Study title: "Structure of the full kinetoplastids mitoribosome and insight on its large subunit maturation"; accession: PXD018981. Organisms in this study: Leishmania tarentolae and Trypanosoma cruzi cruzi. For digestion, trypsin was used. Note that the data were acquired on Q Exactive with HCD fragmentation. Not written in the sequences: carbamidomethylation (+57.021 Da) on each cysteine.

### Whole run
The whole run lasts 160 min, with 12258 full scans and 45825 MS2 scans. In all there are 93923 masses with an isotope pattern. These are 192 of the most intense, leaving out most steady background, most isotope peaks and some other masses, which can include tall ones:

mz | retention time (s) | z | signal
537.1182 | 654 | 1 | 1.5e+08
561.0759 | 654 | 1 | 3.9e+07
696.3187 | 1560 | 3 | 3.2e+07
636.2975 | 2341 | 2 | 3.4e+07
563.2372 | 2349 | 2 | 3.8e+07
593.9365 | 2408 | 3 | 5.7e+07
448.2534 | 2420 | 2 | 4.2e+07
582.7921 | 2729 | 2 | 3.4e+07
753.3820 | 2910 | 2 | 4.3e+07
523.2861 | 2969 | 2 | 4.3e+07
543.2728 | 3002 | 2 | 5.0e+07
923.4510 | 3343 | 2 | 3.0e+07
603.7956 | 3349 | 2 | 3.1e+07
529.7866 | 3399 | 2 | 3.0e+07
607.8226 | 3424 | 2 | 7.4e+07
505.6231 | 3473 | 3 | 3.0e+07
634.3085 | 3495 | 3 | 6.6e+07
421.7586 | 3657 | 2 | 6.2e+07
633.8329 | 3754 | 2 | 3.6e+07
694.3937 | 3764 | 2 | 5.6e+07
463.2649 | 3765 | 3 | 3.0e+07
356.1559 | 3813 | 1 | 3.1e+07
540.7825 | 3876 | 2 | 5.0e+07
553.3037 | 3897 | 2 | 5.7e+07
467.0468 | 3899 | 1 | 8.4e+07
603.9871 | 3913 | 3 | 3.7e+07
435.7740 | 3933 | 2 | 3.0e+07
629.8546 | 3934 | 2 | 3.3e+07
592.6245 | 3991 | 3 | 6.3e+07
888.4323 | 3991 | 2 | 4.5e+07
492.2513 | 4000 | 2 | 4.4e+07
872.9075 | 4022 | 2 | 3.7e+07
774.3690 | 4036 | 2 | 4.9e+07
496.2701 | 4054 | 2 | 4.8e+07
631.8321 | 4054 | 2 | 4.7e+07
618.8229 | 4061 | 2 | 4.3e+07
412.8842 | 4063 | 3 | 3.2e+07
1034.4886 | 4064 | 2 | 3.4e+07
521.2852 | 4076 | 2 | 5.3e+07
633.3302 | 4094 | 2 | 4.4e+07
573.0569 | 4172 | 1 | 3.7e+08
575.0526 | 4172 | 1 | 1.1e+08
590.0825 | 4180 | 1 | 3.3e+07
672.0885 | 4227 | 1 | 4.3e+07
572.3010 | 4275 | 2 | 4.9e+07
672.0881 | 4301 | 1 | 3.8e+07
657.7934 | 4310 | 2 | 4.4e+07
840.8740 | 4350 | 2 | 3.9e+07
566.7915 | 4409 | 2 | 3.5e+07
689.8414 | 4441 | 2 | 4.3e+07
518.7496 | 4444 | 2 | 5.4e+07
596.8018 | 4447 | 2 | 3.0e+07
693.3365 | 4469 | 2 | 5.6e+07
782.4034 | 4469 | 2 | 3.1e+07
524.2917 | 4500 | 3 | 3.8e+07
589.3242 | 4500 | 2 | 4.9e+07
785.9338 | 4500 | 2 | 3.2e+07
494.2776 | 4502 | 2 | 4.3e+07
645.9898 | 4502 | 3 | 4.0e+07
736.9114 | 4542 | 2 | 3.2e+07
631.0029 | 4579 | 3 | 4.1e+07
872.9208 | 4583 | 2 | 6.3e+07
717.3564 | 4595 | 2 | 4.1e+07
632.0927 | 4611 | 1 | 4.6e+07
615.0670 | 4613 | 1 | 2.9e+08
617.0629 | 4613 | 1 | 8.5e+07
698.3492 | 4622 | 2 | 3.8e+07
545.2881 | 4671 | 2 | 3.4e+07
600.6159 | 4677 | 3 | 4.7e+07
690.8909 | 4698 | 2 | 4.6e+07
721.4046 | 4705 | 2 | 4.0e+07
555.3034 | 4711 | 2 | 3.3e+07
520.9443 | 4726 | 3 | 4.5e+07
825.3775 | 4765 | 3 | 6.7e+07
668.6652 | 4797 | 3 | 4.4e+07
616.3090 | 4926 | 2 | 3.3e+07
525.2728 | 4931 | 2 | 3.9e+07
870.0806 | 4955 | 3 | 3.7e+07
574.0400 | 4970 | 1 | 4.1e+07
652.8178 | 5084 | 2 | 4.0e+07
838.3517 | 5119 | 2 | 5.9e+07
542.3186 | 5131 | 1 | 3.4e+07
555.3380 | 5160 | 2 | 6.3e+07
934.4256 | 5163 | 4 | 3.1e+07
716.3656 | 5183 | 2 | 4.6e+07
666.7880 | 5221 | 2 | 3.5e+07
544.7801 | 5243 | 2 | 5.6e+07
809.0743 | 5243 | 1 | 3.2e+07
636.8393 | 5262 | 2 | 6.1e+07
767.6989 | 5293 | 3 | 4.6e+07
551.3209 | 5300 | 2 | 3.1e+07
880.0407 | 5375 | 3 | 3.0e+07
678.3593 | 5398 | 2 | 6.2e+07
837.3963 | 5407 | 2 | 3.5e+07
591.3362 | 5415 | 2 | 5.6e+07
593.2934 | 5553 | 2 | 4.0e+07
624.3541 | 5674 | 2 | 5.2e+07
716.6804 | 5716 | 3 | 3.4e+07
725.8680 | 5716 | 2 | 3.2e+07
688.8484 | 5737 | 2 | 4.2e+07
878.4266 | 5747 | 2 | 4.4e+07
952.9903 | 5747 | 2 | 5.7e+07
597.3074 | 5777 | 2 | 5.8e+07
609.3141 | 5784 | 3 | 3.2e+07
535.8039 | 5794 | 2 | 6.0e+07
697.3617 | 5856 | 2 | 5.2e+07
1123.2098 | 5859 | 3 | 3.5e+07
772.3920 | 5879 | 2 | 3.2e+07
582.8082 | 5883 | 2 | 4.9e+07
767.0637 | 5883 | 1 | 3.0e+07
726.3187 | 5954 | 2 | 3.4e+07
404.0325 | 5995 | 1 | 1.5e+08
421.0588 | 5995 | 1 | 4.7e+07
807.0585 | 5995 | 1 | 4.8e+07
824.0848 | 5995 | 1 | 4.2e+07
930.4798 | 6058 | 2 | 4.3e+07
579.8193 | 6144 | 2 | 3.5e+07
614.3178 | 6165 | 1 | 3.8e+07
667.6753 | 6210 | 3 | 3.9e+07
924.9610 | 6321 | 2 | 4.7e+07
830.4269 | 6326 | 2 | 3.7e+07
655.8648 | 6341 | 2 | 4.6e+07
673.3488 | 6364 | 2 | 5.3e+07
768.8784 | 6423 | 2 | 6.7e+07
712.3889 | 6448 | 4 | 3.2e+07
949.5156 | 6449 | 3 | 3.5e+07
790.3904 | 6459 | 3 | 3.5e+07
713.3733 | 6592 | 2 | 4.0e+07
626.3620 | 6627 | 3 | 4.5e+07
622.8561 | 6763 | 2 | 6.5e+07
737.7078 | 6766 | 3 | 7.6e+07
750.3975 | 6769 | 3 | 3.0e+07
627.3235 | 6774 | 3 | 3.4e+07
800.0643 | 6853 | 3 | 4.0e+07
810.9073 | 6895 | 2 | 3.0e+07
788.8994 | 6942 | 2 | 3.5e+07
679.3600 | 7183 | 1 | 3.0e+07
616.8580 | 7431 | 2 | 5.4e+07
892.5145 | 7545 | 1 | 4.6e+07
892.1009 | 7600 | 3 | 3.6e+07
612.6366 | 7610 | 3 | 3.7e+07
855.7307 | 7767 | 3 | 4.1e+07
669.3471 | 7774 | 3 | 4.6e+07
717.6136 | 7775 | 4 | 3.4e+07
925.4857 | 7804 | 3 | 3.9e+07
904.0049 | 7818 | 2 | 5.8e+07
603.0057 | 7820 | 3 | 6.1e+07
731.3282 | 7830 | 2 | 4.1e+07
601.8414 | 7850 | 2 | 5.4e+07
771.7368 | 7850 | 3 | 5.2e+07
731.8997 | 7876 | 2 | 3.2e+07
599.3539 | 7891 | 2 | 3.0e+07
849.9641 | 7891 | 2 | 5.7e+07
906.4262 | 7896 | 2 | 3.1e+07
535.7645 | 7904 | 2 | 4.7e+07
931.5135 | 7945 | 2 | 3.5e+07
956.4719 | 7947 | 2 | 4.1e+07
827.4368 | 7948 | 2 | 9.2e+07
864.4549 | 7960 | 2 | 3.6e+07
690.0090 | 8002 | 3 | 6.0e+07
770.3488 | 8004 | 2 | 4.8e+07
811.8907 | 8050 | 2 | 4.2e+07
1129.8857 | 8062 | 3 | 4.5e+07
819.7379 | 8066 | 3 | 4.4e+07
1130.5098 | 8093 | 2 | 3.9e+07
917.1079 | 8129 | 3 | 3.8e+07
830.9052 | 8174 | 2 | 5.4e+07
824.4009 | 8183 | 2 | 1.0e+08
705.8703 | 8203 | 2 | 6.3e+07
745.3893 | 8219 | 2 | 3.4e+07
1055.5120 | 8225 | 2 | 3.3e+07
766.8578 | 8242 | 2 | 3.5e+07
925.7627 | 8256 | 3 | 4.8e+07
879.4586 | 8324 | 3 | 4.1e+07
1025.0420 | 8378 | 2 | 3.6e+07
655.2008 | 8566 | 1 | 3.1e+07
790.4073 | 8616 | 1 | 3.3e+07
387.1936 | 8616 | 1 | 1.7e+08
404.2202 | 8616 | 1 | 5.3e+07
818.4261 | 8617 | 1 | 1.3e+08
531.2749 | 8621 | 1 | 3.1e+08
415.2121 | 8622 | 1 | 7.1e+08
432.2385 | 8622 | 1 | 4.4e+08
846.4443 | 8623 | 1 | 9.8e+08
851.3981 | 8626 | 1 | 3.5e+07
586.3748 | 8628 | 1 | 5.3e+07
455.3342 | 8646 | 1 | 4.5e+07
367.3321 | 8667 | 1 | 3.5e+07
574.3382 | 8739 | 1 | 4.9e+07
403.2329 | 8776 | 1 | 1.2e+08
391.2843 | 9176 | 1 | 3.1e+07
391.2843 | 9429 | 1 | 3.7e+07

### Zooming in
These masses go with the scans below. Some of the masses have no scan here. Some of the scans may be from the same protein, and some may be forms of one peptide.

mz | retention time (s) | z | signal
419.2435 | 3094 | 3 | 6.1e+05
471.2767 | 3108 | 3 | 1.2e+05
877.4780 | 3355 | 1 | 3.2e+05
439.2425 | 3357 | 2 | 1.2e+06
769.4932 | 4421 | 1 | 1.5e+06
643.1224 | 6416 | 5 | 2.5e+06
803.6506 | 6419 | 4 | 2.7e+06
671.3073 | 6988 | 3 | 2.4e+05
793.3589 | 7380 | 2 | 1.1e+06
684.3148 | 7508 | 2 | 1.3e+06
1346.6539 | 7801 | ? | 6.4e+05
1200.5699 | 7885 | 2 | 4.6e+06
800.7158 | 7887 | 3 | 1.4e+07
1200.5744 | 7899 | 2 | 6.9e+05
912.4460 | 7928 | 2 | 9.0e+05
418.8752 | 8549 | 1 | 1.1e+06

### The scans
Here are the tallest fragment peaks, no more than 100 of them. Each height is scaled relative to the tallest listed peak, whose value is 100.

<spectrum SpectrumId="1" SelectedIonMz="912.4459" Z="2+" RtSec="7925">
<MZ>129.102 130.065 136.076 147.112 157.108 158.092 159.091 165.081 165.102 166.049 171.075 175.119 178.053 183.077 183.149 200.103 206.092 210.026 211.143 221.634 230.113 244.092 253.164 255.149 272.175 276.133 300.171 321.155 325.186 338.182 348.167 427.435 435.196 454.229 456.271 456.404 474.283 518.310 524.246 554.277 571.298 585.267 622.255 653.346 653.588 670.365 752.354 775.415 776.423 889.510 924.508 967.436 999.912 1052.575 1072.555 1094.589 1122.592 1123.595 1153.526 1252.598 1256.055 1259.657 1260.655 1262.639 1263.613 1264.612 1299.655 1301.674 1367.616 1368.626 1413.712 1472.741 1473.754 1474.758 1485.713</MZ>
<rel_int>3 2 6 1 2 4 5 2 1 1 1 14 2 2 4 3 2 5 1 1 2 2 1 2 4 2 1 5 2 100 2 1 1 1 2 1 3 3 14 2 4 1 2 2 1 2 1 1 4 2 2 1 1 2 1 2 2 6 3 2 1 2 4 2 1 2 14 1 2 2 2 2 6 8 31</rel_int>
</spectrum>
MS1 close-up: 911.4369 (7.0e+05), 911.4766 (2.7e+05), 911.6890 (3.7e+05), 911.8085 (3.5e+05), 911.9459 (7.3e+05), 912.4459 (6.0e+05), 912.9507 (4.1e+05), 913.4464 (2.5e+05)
Interpreted peaks: 175.119 (y1 +R) | 338.182 (y2 +Y) | 524.246 (y4 +AD) | 752.354 (y6 +ID) | 967.436 (y8 +SQ) | 1153.526 (y9 +W) | 1252.598 (y10 +V) | 1367.616 (y11 +D) | 300.171 (b2 +WL) | 456.271 (b3 +R) | 571.298 (b4 +D) | 670.365 (b5 +V) | 1299.655 (b10) | 1485.713 (b12 +AD) | 157.108 (y1-H2O) | 158.092 (y1-NH3) | 321.155 (y2-NH3) | 435.196 (y3-H2O) | 554.277 (b4-NH3) | 653.346 (b5-NH3) | 272.175 (a2) | 136.076 (immonium Y) | 159.091 (immonium W) | 1368.626 (y11 M+1)
Top hit: WLRDVWSQIDADYR as its M+1 isotope
Probability: 0.99
Source protein: Trichohyalin (LtaPh_2210000, A0A640KG94)

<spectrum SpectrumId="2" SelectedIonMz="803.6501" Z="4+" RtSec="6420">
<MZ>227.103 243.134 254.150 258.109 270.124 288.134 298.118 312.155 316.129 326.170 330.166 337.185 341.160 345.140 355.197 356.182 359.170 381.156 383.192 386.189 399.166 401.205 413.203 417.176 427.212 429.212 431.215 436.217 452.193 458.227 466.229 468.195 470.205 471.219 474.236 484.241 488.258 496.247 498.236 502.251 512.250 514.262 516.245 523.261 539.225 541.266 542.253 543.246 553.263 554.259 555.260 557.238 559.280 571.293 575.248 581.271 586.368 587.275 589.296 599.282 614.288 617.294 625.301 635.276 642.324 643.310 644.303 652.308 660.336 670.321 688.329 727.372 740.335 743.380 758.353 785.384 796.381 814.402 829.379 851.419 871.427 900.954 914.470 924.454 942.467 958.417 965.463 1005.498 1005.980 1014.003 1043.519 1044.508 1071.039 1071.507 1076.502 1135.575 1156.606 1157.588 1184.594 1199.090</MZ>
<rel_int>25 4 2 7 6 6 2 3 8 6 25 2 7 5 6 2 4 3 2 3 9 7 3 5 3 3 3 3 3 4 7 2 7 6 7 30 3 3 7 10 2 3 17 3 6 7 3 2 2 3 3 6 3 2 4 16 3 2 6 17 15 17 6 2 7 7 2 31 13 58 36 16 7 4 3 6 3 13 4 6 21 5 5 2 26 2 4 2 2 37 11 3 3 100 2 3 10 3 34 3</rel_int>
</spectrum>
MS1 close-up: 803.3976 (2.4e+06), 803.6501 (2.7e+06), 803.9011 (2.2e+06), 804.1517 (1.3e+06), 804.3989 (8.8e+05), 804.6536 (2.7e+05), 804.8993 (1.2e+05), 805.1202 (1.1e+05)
Interpreted peaks: 586.368 (y5) | 743.380 (y12++) | 851.419 (y14++ +TD) | 900.954 (y15++ +V) | 965.463 (y16++ +E) | 1014.003 (y17++ +P) | 1199.090 (y21++) | 614.288 (b6) | 727.372 (b7 +L) | 814.402 (b8 +S) | 871.427 (b9 +G) | 436.217 (b9++) | 942.467 (b10 +A) | 1071.507 (b11 +E) | 1184.594 (b12 +L) | 1005.498 (y17-NH3++) | 427.212 (b9-H2O++) | 924.454 (b10-H2O) | 914.470 (a10) | 1043.519 (a11) | 258.109 (int GAE) | 312.155 (int ELS-H2O) | 326.170 (int PEV) | 330.166 (int ELS) | 345.140 (int SGAE) | 401.205 (int AELS)
Top hit: AARDAELSGAELPEVTDEEANRYHNLALR as its M+1 isotope
Probability: 0.90
Source protein: Trichohyalin (LtaPh_2210000, A0A640KG94)

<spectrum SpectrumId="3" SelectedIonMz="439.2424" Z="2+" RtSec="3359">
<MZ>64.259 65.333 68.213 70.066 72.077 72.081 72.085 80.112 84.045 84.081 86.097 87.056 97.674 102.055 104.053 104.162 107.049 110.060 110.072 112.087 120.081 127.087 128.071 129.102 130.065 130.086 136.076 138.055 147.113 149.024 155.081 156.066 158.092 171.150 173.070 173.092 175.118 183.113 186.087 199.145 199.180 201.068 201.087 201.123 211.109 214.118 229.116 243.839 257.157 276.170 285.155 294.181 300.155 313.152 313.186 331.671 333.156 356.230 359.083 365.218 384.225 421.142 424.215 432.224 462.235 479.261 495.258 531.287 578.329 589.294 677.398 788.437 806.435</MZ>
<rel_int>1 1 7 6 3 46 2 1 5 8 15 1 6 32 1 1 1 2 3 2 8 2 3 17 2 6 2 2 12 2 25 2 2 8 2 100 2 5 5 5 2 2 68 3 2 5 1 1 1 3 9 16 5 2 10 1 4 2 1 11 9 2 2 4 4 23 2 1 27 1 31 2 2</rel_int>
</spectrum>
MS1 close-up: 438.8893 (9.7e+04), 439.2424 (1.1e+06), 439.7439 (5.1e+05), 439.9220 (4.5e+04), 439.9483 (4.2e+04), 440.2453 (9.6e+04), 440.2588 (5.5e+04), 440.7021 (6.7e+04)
Interpreted peaks: 147.113 (y1 +K) | 294.181 (y2 +F) | 365.218 (y3 +A) | 479.261 (y4 +N) | 578.329 (y5 +V) | 677.398 (y6 +V) | 806.435 (y7 +E) | 201.087 (b2 +AE) | 300.155 (b3 +V) | 129.102 (y1-H2O) | 130.086 (y1-NH3) | 276.170 (y2-H2O) | 462.235 (y4-NH3) | 788.437 (y7-H2O) | 495.258 (b5-H2O) | 173.092 (a2) | 158.092 (int NA-CO) | 171.150 (int VV-CO) | 186.087 (int NA) | 199.145 (int VV) | 201.123 (int EV-CO) | 211.109 (int EV-H2O) | 214.118 (int VN) | 229.116 (int EV) | 285.155 (int VNA) | 313.186 (int VVN) | 333.156 (int NAF) | 384.225 (int VVNA) | 432.224 (int VNAF) | 72.081 (immonium V) | 84.045 (immonium E-H2O) | 84.081 (immonium K-NH3) | 87.056 (immonium N) | 102.055 (immonium E) | 120.081 (immonium F)
Top hit: AEVVNAFK
Probability: 0.99
Source protein: Trichohyalin (LtaPh_2210000, A0A640KG94)

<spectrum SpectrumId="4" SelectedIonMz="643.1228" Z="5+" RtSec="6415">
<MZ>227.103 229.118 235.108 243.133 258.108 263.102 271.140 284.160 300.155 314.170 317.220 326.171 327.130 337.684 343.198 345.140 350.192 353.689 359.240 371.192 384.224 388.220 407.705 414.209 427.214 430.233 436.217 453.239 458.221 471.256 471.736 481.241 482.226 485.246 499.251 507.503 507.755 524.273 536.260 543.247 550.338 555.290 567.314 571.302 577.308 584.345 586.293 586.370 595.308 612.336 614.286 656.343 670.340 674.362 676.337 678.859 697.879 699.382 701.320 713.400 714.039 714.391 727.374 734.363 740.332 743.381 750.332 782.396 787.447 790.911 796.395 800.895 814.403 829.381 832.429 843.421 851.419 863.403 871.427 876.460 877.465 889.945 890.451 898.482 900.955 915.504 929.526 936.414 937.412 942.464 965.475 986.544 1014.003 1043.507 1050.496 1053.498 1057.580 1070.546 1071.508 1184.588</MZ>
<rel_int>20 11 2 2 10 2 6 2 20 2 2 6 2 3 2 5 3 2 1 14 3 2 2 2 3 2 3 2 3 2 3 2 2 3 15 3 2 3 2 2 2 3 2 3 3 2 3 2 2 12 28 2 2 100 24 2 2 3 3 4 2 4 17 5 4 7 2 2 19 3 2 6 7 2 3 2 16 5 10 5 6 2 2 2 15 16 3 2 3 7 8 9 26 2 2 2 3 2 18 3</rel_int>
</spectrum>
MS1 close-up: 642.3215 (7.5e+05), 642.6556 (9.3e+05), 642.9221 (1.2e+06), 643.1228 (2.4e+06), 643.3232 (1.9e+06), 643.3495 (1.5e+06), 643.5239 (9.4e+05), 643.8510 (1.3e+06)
Interpreted peaks: 359.240 (y3 +ALR) | 586.370 (y5 +NL) | 678.859 (y11++) | 743.381 (y12++ +E) | 800.895 (y13++ +D) | 851.419 (y14++ +T) | 900.955 (y15++ +V) | 965.475 (y16++ +E) | 1014.003 (y17++ +P) | 676.337 (y17+++) | 1070.546 (y18++ +L) | 714.039 (y18+++) | 414.209 (b4) | 485.246 (b5 +A) | 614.286 (b6 +E) | 727.374 (b7 +L) | 814.403 (b8 +S) | 407.705 (b8++) | 871.427 (b9 +G) | 436.217 (b9++) | 942.464 (b10 +A) | 471.736 (b10++) | 1071.508 (b11 +E) | 536.260 (b11++) | 1184.588 (b12 +L) | 670.340 (y11-NH3++) | 796.395 (b8-H2O) | 427.214 (b9-H2O++) | 1053.498 (b11-H2O) | 586.293 (a6) | 699.382 (a7) | 1043.507 (a11) | 258.108 (int GAE) | 314.170 (int AEL) | 326.171 (int PEV) | 345.140 (int SGAE) | 371.192 (int GAEL)
Top hit: AARDAELSGAELPEVTDEEANRYHNLALR as its M+1 isotope
Probability: 0.99
Source protein: Trichohyalin (LtaPh_2210000, A0A640KG94)

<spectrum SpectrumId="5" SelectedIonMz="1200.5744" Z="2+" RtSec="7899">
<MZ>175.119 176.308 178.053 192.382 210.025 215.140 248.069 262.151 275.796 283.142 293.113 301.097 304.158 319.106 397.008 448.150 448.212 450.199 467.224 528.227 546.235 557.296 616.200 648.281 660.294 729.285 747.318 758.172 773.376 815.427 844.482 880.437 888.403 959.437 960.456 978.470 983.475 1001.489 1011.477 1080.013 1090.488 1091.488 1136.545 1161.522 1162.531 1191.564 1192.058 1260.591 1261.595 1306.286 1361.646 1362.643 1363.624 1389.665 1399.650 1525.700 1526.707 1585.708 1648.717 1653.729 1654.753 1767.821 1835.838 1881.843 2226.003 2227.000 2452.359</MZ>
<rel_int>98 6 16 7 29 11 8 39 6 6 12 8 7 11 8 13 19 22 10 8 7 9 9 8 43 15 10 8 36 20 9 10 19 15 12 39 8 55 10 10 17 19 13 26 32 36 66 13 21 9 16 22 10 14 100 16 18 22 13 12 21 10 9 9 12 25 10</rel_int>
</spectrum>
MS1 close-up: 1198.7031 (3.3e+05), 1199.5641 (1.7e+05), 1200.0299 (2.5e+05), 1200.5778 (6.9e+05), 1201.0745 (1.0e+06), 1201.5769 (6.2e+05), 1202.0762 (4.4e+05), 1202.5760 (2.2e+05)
Interpreted peaks: 175.119 (y1 +R) | 304.158 (y2 +E) | 467.224 (y3 +Y) | 880.437 (y6 +QWV) | 1011.477 (y7 +M) | 1399.650 (y11) | 1585.708 (y13 +GE) | 978.470 (y16++ +TLR) | 546.235 (b5) | 815.427 (b7 +LR) | 1001.489 (b9 +GE) | 1389.665 (b13) | 2226.003 (b19) | 450.199 (y3-NH3) | 528.227 (b5-H2O) | 983.475 (b9-H2O) | 215.140 (a2) | 1191.564 (precursor-H2O++) | 1192.058 (precursor-NH3++) | 293.113 (int YE) | 648.281 (int PGAYMQ) | 2227.000 (b19 M+1)
Top hit: EISDTLRGEPGAYMQWVYER
Probability: 0.90
Source protein: Trichohyalin (LtaPh_2210000, A0A640KG94)

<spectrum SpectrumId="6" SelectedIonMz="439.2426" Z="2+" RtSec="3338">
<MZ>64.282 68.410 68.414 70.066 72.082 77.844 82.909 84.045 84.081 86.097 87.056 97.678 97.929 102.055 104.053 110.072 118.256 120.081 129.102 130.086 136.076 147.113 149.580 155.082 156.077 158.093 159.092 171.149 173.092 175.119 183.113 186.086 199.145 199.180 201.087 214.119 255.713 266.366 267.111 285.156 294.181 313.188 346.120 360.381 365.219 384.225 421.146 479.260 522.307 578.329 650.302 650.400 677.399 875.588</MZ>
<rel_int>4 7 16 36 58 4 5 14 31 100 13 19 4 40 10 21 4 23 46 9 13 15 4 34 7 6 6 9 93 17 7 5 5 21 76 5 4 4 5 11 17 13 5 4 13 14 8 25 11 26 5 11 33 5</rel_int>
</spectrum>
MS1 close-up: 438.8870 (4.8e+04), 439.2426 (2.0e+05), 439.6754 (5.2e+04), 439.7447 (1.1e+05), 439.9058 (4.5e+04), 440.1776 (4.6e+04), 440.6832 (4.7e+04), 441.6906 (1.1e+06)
Same precursor as scan 3 and at about the same time. Recurring here: that scan's b2, y1, y2, y3, y4, y5 and y6.
Interpreted peaks: 147.113 (y1 +K) | 294.181 (y2 +F) | 365.219 (y3 +A) | 479.260 (y4 +N) | 578.329 (y5 +V) | 677.399 (y6 +V) | 201.087 (b2 +AE) | 129.102 (y1-H2O) | 130.086 (y1-NH3) | 173.092 (a2) | 285.156 (int VNA) | 313.188 (int VVN) | 384.225 (int VVNA) | 72.082 (immonium V) | 84.045 (immonium E-H2O) | 84.081 (immonium K-NH3) | 87.056 (immonium N) | 102.055 (immonium E) | 120.081 (immonium F)
Top hit: AEVVNAFK
Probability: 0.99
Source protein: Trichohyalin (LtaPh_2210000, A0A640KG94)

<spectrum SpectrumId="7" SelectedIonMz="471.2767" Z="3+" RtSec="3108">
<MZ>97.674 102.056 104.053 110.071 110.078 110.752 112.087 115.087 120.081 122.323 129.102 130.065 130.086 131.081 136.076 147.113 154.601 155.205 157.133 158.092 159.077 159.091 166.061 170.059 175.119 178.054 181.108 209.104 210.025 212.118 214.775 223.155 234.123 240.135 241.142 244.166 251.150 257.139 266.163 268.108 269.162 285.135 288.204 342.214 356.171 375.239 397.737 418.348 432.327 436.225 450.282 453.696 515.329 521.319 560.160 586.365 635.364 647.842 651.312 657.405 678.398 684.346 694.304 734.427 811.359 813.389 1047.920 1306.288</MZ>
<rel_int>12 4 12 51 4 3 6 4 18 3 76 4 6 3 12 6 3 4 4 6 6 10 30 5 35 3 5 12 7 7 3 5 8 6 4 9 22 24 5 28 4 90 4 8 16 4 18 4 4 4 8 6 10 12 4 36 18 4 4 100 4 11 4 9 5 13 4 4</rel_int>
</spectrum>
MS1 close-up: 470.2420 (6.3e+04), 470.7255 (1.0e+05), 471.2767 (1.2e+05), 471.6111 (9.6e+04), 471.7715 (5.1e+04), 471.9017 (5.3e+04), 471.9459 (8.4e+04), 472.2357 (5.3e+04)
Interpreted peaks: 175.119 (y1 +R) | 521.319 (y4 +AFK) | 635.364 (y5 +N) | 734.427 (y6 +V) | 251.150 (b2 +LH) | 450.282 (b4 +KA) | 678.398 (b6 +EV) | 158.092 (y1-NH3) | 223.155 (a2) | 102.056 (immonium E) | 110.071 (immonium H) | 112.087 (immonium R-NH3) | 120.081 (immonium F)
Top hit: LHKAEVVNAFKR
Probability: 0.99
Source protein: Trichohyalin (LtaPh_2210000, A0A640KG94)

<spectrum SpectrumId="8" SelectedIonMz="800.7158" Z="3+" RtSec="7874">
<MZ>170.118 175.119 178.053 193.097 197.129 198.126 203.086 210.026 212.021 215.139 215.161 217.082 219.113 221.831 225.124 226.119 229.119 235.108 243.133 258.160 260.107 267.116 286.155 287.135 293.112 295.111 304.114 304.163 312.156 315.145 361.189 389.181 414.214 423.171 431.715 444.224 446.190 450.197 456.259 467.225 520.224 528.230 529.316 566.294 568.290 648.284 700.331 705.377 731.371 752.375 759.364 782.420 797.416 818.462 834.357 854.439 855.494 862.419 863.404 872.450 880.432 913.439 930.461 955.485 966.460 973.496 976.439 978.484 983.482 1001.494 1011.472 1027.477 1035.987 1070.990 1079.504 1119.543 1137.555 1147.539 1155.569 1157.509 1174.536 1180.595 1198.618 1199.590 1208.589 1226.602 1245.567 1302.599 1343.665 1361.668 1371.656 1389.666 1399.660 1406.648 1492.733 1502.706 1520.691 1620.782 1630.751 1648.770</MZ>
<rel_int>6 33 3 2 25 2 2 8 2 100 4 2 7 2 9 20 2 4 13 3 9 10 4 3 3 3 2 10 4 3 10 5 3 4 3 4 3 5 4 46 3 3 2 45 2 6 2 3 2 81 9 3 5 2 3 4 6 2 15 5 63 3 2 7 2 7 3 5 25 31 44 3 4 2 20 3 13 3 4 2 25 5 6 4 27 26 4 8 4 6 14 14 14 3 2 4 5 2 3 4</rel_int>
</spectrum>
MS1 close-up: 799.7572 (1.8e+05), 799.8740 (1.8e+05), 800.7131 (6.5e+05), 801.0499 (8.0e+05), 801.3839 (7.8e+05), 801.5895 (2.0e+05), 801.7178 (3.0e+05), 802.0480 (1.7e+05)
Same neutral mass as scan 5, in a different charge state and at about the same time. The peaks in common include scan 5's b13, y1, y2, y3, y6, y7, y11 and y16++.
Interpreted peaks: 175.119 (y1 +R) | 304.163 (y2 +E) | 467.225 (y3 +Y) | 566.294 (y4 +V) | 752.375 (y5 +W) | 880.432 (y6 +Q) | 1011.472 (y7 +M) | 1174.536 (y8 +Y) | 1245.567 (y9 +A) | 1302.599 (y10 +G) | 1399.660 (y11 +P) | 700.331 (y11++) | 978.484 (y16++) | 1035.987 (y17++ +D) | 1079.504 (y18++ +S) | 243.133 (b2 +EI) | 872.450 (b8) | 1001.494 (b9 +E) | 1155.569 (b11 +PG) | 1226.602 (b12 +A) | 1389.666 (b13 +Y) | 1520.691 (b14 +M) | 1648.770 (b15 +Q) | 286.155 (y2-H2O) | 287.135 (y2-NH3) | 450.197 (y3-NH3) | 862.419 (y6-H2O) | 863.404 (y6-NH3) | 431.715 (y6-H2O++) | 1157.509 (y8-NH3) | 1027.477 (y17-NH3++) | 1070.990 (y18-NH3++) | 225.124 (b2-H2O) | 312.156 (b3-H2O) | 528.230 (b5-H2O) | 797.416 (b7-H2O) | 854.439 (b8-H2O) | 983.482 (b9-H2O) | 1137.555 (b11-H2O) | 1208.589 (b12-H2O) | 1371.656 (b13-H2O) | 1502.706 (b14-H2O) | 1630.751 (b15-H2O) | 215.139 (a2) | 973.496 (a9) | 1361.668 (a13) | 217.082 (int DT) | 226.119 (int PGA) | 235.108 (int AY) | 260.107 (int MQ) | 267.116 (int YM-CO) | 293.112 (int YE) | 295.111 (int YM) | 304.114 (int SDT) | 315.145 (int QW) | 389.181 (int PGAY) | 414.214 (int QWV) | 423.171 (int YMQ) | 446.190 (int MQW) | 456.259 (int LRGE) | 520.224 (int PGAYM) | 648.284 (int PGAYMQ)
Top hit: EISDTLRGEPGAYMQWVYER
Probability: 0.99
Source protein: Trichohyalin (LtaPh_2210000, A0A640KG94)

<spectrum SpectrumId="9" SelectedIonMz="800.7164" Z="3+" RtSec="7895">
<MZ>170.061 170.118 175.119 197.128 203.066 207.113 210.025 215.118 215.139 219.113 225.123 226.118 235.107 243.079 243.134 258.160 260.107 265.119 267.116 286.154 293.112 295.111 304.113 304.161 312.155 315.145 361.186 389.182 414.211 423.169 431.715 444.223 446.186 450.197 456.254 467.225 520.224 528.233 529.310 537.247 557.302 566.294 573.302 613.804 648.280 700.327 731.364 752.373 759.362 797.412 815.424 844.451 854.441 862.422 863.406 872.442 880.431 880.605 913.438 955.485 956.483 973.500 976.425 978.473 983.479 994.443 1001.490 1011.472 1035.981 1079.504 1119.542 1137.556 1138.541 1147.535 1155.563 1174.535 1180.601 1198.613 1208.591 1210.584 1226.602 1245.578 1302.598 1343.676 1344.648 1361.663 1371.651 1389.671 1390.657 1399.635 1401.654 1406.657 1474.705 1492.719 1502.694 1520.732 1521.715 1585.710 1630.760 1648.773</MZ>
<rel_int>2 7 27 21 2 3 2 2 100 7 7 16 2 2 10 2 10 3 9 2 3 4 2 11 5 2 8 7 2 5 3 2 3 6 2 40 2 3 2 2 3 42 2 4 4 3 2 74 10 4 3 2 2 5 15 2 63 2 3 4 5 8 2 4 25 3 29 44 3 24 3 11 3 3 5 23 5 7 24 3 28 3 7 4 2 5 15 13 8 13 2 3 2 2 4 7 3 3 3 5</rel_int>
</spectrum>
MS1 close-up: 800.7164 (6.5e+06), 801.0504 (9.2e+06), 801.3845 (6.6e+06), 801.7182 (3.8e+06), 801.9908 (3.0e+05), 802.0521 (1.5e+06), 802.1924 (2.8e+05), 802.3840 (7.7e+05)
The same precursor as scan 8 and at about the same time. The peaks in common include scan 8's y8, y9, y10, y11, y11++, y16++, y17++ and y18++.
Interpreted peaks: 175.119 (y1 +R) | 304.161 (y2 +E) | 467.225 (y3 +Y) | 566.294 (y4 +V) | 752.373 (y5 +W) | 880.431 (y6 +Q) | 1011.472 (y7 +M) | 1174.535 (y8 +Y) | 1245.578 (y9 +A) | 1302.598 (y10 +G) | 1399.635 (y11 +P) | 700.327 (y11++) | 1585.710 (y13 +GE) | 978.473 (y16++ +TLR) | 1035.981 (y17++ +D) | 1079.504 (y18++ +S) | 243.134 (b2 +EI) | 815.424 (b7) | 872.442 (b8 +G) | 1001.490 (b9 +E) | 1155.563 (b11 +PG) | 1226.602 (b12 +A) | 613.804 (b12++) | 1389.671 (b13 +Y) | 1648.773 (b15 +MQ) | 286.154 (y2-H2O) | 450.197 (y3-NH3) | 862.422 (y6-H2O) | 863.406 (y6-NH3) | 431.715 (y6-H2O++) | 994.443 (y7-NH3) | 225.123 (b2-H2O) | 312.155 (b3-H2O) | 528.233 (b5-H2O) | 797.412 (b7-H2O) | 854.441 (b8-H2O) | 983.479 (b9-H2O) | 1137.556 (b11-H2O) | 1138.541 (b11-NH3) | 1208.591 (b12-H2O) | 1371.651 (b13-H2O) | 1502.694 (b14-H2O) | 1630.760 (b15-H2O) | 215.139 (a2) | 844.451 (a8) | 973.500 (a9) | 1198.613 (a12) | 1361.663 (a13) | 203.066 (int SD) | 207.113 (int AY-CO) | 226.118 (int PGA) | 235.107 (int AY) | 260.107 (int MQ) | 265.119 (int YE-CO) | 267.116 (int YM-CO) | 293.112 (int YE) | 295.111 (int YM) | 304.113 (int SDT) | 315.145 (int QW) | 389.182 (int PGAY) | 414.211 (int QWV) | 423.169 (int YMQ) | 446.186 (int MQW) | 456.254 (int LRGE) | 520.224 (int PGAYM) | 648.280 (int PGAYMQ)
Top hit: EISDTLRGEPGAYMQWVYER
Probability: 0.99
Source protein: Trichohyalin (LtaPh_2210000, A0A640KG94)

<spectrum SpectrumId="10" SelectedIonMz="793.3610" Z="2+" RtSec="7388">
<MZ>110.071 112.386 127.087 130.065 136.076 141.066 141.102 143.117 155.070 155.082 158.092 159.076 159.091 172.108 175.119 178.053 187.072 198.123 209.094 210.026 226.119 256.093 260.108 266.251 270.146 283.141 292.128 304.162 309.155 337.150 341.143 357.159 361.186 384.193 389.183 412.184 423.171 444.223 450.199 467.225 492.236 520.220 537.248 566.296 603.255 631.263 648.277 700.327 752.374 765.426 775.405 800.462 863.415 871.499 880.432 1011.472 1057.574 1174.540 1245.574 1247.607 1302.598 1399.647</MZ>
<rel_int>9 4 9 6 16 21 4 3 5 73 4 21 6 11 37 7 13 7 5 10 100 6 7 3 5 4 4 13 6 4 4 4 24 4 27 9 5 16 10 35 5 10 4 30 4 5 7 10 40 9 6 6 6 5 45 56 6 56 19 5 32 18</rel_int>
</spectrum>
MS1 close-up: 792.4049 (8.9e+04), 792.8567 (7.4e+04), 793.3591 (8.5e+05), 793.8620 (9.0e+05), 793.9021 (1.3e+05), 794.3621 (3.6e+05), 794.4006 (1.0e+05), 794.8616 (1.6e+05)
Against scan 8, this peptide measures about 814.42 Da lighter. The peaks in common include scan 8's y5, y6, y7, y8, y9, y10, y11 and y11++. Shifted by that mass: scan 8's b9 to 187.072 (b2 here), b11 to 341.143 (b4 here), b12 to 412.184 (b5 here).
Interpreted peaks: 175.119 (y1 +R) | 304.162 (y2 +E) | 467.225 (y3 +Y) | 566.296 (y4 +V) | 752.374 (y5 +W) | 880.432 (y6 +Q) | 1011.472 (y7 +M) | 1174.540 (y8 +Y) | 1245.574 (y9 +A) | 1302.598 (y10 +G) | 1399.647 (y11 +P) | 700.327 (y11++) | 187.072 (b2 +GE) | 341.143 (b4 +PG) | 412.184 (b5 +A) | 158.092 (y1-NH3) | 450.199 (y3-NH3) | 159.076 (a2) | 127.087 (int PG-CO) | 155.082 (int PG) | 226.119 (int PGA) | 260.108 (int MQ) | 292.128 (int GAY) | 389.183 (int PGAY) | 423.171 (int YMQ) | 520.220 (int PGAYM) | 136.076 (immonium Y) | 159.091 (immonium W)
Top hit: GEPGAYMQWVYER
Probability: 0.99
Source protein: Trichohyalin (LtaPh_2210000, A0A640KG94)

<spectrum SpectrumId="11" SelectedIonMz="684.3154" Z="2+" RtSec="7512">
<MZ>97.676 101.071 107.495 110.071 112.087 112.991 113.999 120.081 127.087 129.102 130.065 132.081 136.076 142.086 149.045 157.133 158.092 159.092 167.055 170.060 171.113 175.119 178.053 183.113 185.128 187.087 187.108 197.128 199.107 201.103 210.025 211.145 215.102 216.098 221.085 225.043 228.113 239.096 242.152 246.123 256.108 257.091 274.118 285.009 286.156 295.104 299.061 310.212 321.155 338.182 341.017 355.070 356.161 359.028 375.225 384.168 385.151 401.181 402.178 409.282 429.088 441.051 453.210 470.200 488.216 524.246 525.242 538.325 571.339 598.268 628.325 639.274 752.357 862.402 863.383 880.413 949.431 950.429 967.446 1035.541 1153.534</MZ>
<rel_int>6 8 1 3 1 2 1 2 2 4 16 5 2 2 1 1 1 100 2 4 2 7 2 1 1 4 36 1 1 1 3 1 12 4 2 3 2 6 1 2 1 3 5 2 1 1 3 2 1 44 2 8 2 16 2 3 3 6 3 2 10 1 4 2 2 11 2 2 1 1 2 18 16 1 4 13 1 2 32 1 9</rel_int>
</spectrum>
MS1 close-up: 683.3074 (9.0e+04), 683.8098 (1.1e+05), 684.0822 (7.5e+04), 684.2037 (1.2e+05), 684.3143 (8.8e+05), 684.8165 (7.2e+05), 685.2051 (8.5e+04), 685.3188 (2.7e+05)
Interpreted peaks: 175.119 (y1 +R) | 338.182 (y2 +Y) | 453.210 (y3 +D) | 524.246 (y4 +A) | 639.274 (y5 +D) | 752.357 (y6 +I) | 880.413 (y7 +Q) | 967.446 (y8 +S) | 1153.534 (y9 +W) | 215.102 (b2 +DV) | 401.181 (b3 +W) | 488.216 (b4 +S) | 158.092 (y1-NH3) | 321.155 (y2-NH3) | 862.402 (y7-H2O) | 863.383 (y7-NH3) | 949.431 (y8-H2O) | 950.429 (y8-NH3) | 470.200 (b4-H2O) | 187.108 (a2) | 216.098 (int SQ) | 242.152 (int QI) | 246.123 (int WS-CO) | 256.108 (int WS-H2O) | 274.118 (int WS) | 286.156 (int VW) | 384.168 (int WSQ-H2O) | 402.178 (int WSQ) | 101.071 (immonium Q) | 112.087 (immonium R-NH3) | 136.076 (immonium Y) | 159.092 (immonium W)
Top hit: DVWSQIDADYR
Probability: 0.99
Source protein: Trichohyalin (LtaPh_2210000, A0A640KG94)

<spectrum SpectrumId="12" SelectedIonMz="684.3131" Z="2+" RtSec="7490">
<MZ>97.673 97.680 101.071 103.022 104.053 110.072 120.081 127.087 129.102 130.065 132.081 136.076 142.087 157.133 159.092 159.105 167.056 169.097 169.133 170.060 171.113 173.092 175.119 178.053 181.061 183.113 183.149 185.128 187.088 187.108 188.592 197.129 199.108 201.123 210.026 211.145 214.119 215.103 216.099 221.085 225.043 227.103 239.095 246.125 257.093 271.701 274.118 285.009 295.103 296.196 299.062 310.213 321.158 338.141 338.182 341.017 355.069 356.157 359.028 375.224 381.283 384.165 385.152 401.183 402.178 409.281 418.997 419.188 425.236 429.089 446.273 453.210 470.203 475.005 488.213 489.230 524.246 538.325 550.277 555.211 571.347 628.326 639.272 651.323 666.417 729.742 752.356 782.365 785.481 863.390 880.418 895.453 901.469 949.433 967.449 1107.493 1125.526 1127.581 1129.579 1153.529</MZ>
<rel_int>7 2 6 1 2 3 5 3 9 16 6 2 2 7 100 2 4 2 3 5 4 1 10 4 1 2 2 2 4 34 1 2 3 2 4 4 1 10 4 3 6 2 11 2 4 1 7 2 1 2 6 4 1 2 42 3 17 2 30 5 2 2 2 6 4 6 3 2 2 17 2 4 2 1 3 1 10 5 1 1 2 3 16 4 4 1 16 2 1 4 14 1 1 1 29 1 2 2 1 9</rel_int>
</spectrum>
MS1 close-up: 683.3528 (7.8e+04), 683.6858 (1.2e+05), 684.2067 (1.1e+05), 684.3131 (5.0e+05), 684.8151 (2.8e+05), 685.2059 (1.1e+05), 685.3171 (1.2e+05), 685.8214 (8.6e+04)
Same precursor as scan 11 and at about the same time. Shared peaks include that scan's y2, y3, y4, y5, y6, y7, y8 and y9.
Interpreted peaks: 175.119 (y1 +R) | 338.182 (y2 +Y) | 453.210 (y3 +D) | 524.246 (y4 +A) | 639.272 (y5 +D) | 752.356 (y6 +I) | 880.418 (y7 +Q) | 967.449 (y8 +S) | 1153.529 (y9 +W) | 215.103 (b2 +DV) | 401.183 (b3 +W) | 488.213 (b4 +S) | 321.158 (y2-NH3) | 863.390 (y7-NH3) | 949.433 (y8-H2O) | 470.203 (b4-H2O) | 187.108 (a2) | 216.099 (int SQ) | 246.125 (int WS-CO) | 274.118 (int WS) | 384.165 (int WSQ-H2O) | 402.178 (int WSQ) | 101.071 (immonium Q) | 136.076 (immonium Y) | 159.092 (immonium W)
Top hit: DVWSQIDADYR
Probability: 0.99
Source protein: Trichohyalin (LtaPh_2210000, A0A640KG94)

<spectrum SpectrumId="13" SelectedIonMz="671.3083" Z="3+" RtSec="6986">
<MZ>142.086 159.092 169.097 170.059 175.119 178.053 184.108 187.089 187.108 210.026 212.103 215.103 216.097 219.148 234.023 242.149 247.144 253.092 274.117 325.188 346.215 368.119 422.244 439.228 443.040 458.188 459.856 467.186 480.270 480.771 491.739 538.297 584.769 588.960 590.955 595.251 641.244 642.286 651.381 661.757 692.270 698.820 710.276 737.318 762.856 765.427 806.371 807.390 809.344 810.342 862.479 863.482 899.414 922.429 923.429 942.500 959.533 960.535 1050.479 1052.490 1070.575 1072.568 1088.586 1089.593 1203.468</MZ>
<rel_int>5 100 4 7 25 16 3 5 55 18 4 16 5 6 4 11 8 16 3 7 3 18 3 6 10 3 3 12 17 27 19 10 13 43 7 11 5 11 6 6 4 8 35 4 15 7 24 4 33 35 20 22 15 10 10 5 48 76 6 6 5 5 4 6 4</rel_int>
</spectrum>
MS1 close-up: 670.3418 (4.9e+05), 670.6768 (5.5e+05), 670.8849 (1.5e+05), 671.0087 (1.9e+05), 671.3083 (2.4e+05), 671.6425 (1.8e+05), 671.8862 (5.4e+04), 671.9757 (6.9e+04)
Interpreted peaks: 175.119 (y1 +R) | 491.739 (y8++) | 584.769 (y10++ +AD) | 642.286 (y11++ +D) | 698.820 (y12++ +I) | 762.856 (y13++ +Q) | 806.371 (y14++ +S) | 899.414 (y15++ +W) | 215.103 (b2 +DV) | 187.108 (a2) | 159.092 (immonium W)
Top hit: DVWSQIDADYRSSNAER
Probability: 0.99
Source protein: Trichohyalin (LtaPh_2210000, A0A640KG94)
Probable second peptide in the scan: DHDVQDVLQPPNLVTYR, 3+, precursor 670.34. Ions: 253.092 (b2) | 368.119 (b3) | 439.228 (y3) | 467.186 (b4) | 538.297 (y4) | 595.251 (b5) | 651.381 (y5) | 710.276 (b6) | 765.427 (y6) | 809.344 (b7) | 862.479 (y7) | 922.429 (b8) | 959.533 (y8) | 1050.479 (b9)

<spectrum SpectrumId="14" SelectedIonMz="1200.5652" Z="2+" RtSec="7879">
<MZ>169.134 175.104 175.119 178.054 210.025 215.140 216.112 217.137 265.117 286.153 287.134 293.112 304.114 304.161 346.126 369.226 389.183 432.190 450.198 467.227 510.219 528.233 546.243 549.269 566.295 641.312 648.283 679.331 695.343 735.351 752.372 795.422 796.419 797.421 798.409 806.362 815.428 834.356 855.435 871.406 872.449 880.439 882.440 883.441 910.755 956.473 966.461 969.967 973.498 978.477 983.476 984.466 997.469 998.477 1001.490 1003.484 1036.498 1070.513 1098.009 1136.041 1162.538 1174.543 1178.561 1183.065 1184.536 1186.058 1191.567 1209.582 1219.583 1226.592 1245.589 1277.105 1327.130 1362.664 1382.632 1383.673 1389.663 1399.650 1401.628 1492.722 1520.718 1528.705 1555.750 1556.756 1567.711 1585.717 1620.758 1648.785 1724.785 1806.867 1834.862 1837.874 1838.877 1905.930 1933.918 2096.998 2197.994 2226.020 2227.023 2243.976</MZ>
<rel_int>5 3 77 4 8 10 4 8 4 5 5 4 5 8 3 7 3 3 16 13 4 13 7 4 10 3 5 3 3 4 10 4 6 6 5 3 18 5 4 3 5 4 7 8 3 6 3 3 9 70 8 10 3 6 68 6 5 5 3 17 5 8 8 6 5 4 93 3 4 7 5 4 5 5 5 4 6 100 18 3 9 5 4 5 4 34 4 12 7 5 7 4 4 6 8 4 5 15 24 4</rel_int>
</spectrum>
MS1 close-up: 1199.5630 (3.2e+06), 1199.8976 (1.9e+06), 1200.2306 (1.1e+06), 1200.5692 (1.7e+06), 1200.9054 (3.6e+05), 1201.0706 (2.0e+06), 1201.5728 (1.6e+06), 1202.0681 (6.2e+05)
Same neutral mass as scan 8, in a different charge state and at about the same time. Shared peaks include scan 8's y3, y4, y5, y6, y8, y9, y11 and y16++.
Interpreted peaks: 175.119 (y1 +R) | 304.161 (y2 +E) | 467.227 (y3 +Y) | 566.295 (y4 +V) | 752.372 (y5 +W) | 880.439 (y6 +Q) | 1174.543 (y8 +YM) | 1245.589 (y9 +A) | 1399.650 (y11 +PG) | 1528.705 (y12 +E) | 1585.717 (y13 +G) | 871.406 (y14++ +R) | 978.477 (y16++ +TL) | 1136.041 (y19++ +ISD) | 546.243 (b5) | 815.428 (b7 +LR) | 872.449 (b8 +G) | 1001.490 (b9 +E) | 1226.592 (b12 +PGA) | 1389.663 (b13 +Y) | 695.343 (b13++) | 1520.718 (b14 +M) | 1648.785 (b15 +Q) | 1834.862 (b16 +W) | 1933.918 (b17 +V) | 2096.998 (b18 +Y) | 2226.020 (b19 +E) | 286.153 (y2-H2O) | 287.134 (y2-NH3) | 450.198 (y3-NH3) | 549.269 (y4-NH3) | 735.351 (y5-NH3) | 1382.632 (y11-NH3) | 1567.711 (y13-H2O) | 1724.785 (y14-NH3) | 1837.874 (y15-NH3) | 969.967 (y16-NH3++) | 1070.513 (y18-H2O++) | 528.233 (b5-H2O) | 641.312 (b6-H2O) | 797.421 (b7-H2O) | 798.409 (b7-NH3) | 855.435 (b8-NH3) | 983.476 (b9-H2O) | 984.466 (b9-NH3) | 1209.582 (b12-NH3) | 215.140 (a2) | 973.498 (a9) | 1492.722 (a14) | 1905.930 (a17) | 1191.567 (precursor-H2O++) | 265.117 (int YE-CO) | 293.112 (int YE) | 304.114 (int SDT) | 389.183 (int PGAY) | 648.283 (int PGAYMQ) | 1838.877 (y15-NH3 M+1) | 2227.023 (b19 M+1)
Top hit: EISDTLRGEPGAYMQWVYER
Probability: 0.99
Source protein: Trichohyalin (LtaPh_2210000, A0A640KG94)

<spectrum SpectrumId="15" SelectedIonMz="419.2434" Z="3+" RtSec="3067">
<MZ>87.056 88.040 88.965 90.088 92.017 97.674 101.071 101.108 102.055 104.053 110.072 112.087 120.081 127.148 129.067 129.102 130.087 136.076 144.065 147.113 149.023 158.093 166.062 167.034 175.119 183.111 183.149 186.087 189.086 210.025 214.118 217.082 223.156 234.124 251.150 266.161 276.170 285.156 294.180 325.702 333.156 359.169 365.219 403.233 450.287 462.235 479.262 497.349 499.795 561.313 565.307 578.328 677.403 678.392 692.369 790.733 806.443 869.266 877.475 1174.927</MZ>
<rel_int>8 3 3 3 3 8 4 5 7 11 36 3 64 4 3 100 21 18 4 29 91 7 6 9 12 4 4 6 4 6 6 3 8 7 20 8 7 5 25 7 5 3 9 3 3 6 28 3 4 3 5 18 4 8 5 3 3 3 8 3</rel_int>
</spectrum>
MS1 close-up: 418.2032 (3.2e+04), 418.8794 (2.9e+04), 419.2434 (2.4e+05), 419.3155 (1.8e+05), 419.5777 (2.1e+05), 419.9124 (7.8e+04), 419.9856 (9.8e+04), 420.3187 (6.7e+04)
Compared with scan 7, this peptide measures about 156.10 Da lighter. Recurring here: that scan's b2, b4 and b6. Shifted by that mass: scan 7's y4 to 365.219 (y3 here), y5 to 479.262 (y4 here), y6 to 578.328 (y5 here).
Interpreted peaks: 147.113 (y1 +K) | 294.180 (y2 +F) | 365.219 (y3 +A) | 183.111 (y3++) | 479.262 (y4 +N) | 578.328 (y5 +V) | 677.403 (y6 +V) | 806.443 (y7 +E) | 877.475 (y8 +A) | 251.150 (b2 +LH) | 450.287 (b4 +KA) | 678.392 (b6 +EV) | 129.102 (y1-H2O) | 130.087 (y1-NH3) | 276.170 (y2-H2O) | 462.235 (y4-NH3) | 561.313 (b5-H2O) | 223.156 (a2) | 158.093 (int NA-CO) | 186.087 (int NA) | 214.118 (int VN) | 266.161 (int HK) | 285.156 (int VNA) | 333.156 (int NAF) | 87.056 (immonium N) | 101.108 (immonium K) | 102.055 (immonium E) | 110.072 (immonium H) | 120.081 (immonium F)
Top hit: LHKAEVVNAFK
Probability: 0.99
Source protein: Trichohyalin (LtaPh_2210000, A0A640KG94)

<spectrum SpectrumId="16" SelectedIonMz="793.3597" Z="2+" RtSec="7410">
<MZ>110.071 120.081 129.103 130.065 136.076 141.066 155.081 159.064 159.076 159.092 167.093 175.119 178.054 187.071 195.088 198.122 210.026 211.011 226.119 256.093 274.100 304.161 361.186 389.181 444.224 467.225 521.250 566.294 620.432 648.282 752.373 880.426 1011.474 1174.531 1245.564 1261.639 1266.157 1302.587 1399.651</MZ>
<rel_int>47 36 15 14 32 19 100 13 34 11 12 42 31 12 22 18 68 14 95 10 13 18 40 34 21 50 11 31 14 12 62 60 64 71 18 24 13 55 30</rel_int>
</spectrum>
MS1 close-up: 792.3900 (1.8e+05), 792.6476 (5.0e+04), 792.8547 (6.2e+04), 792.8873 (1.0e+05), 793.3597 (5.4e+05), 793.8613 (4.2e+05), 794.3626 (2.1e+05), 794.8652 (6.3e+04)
The same precursor as scan 10 and at about the same time. Recurring here: that scan's y4, y5, y6, y7, y8, y9, y10 and y11.
Interpreted peaks: 175.119 (y1 +R) | 304.161 (y2 +E) | 467.225 (y3 +Y) | 566.294 (y4 +V) | 752.373 (y5 +W) | 880.426 (y6 +Q) | 1011.474 (y7 +M) | 1174.531 (y8 +Y) | 1245.564 (y9 +A) | 1302.587 (y10 +G) | 1399.651 (y11 +P) | 187.071 (b2 +GE) | 159.076 (a2) | 155.081 (int PG) | 226.119 (int PGA) | 389.181 (int PGAY) | 648.282 (int PGAYMQ) | 136.076 (immonium Y) | 159.092 (immonium W)
Top hit: GEPGAYMQWVYER
Probability: 0.99
Source protein: Trichohyalin (LtaPh_2210000, A0A640KG94)

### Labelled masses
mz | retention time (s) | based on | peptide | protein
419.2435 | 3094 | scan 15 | LHKAEVVNAFK | Trichohyalin (A0A640KG94)
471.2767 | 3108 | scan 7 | LHKAEVVNAFKR | Trichohyalin (A0A640KG94)
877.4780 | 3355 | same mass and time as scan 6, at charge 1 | AEVVNAFK | Trichohyalin (A0A640KG94)
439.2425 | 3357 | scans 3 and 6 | AEVVNAFK | Trichohyalin (A0A640KG94)
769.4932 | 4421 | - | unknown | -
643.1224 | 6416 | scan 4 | AARDAELSGAELPEVTDEEANRYHNLALR as its M+1 isotope | Trichohyalin (A0A640KG94)
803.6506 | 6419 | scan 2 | AARDAELSGAELPEVTDEEANRYHNLALR as its M+1 isotope | Trichohyalin (A0A640KG94)
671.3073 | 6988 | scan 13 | DVWSQIDADYRSSNAER | Trichohyalin (A0A640KG94)
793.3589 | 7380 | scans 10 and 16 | GEPGAYMQWVYER | Trichohyalin (A0A640KG94)
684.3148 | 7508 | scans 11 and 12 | DVWSQIDADYR | Trichohyalin (A0A640KG94)
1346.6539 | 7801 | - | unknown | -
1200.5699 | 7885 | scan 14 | EISDTLRGEPGAYMQWVYER | Trichohyalin (A0A640KG94)
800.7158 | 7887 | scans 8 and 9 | EISDTLRGEPGAYMQWVYER | Trichohyalin (A0A640KG94)
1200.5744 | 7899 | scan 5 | EISDTLRGEPGAYMQWVYER | Trichohyalin (A0A640KG94)
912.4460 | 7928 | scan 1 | WLRDVWSQIDADYR as its M+1 isotope | Trichohyalin (A0A640KG94)
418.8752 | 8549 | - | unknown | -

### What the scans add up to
- Scans 1, 2, 3, 4, 5, 6, 7, 8, 9, 10, 11, 12, 13, 14, 15 and 16: 9 peptides of Trichohyalin (LtaPh_2210000, A0A640KG94). These scans cover residues 70-81, 109-128, 135-154 and 167-195 of its 678 residues.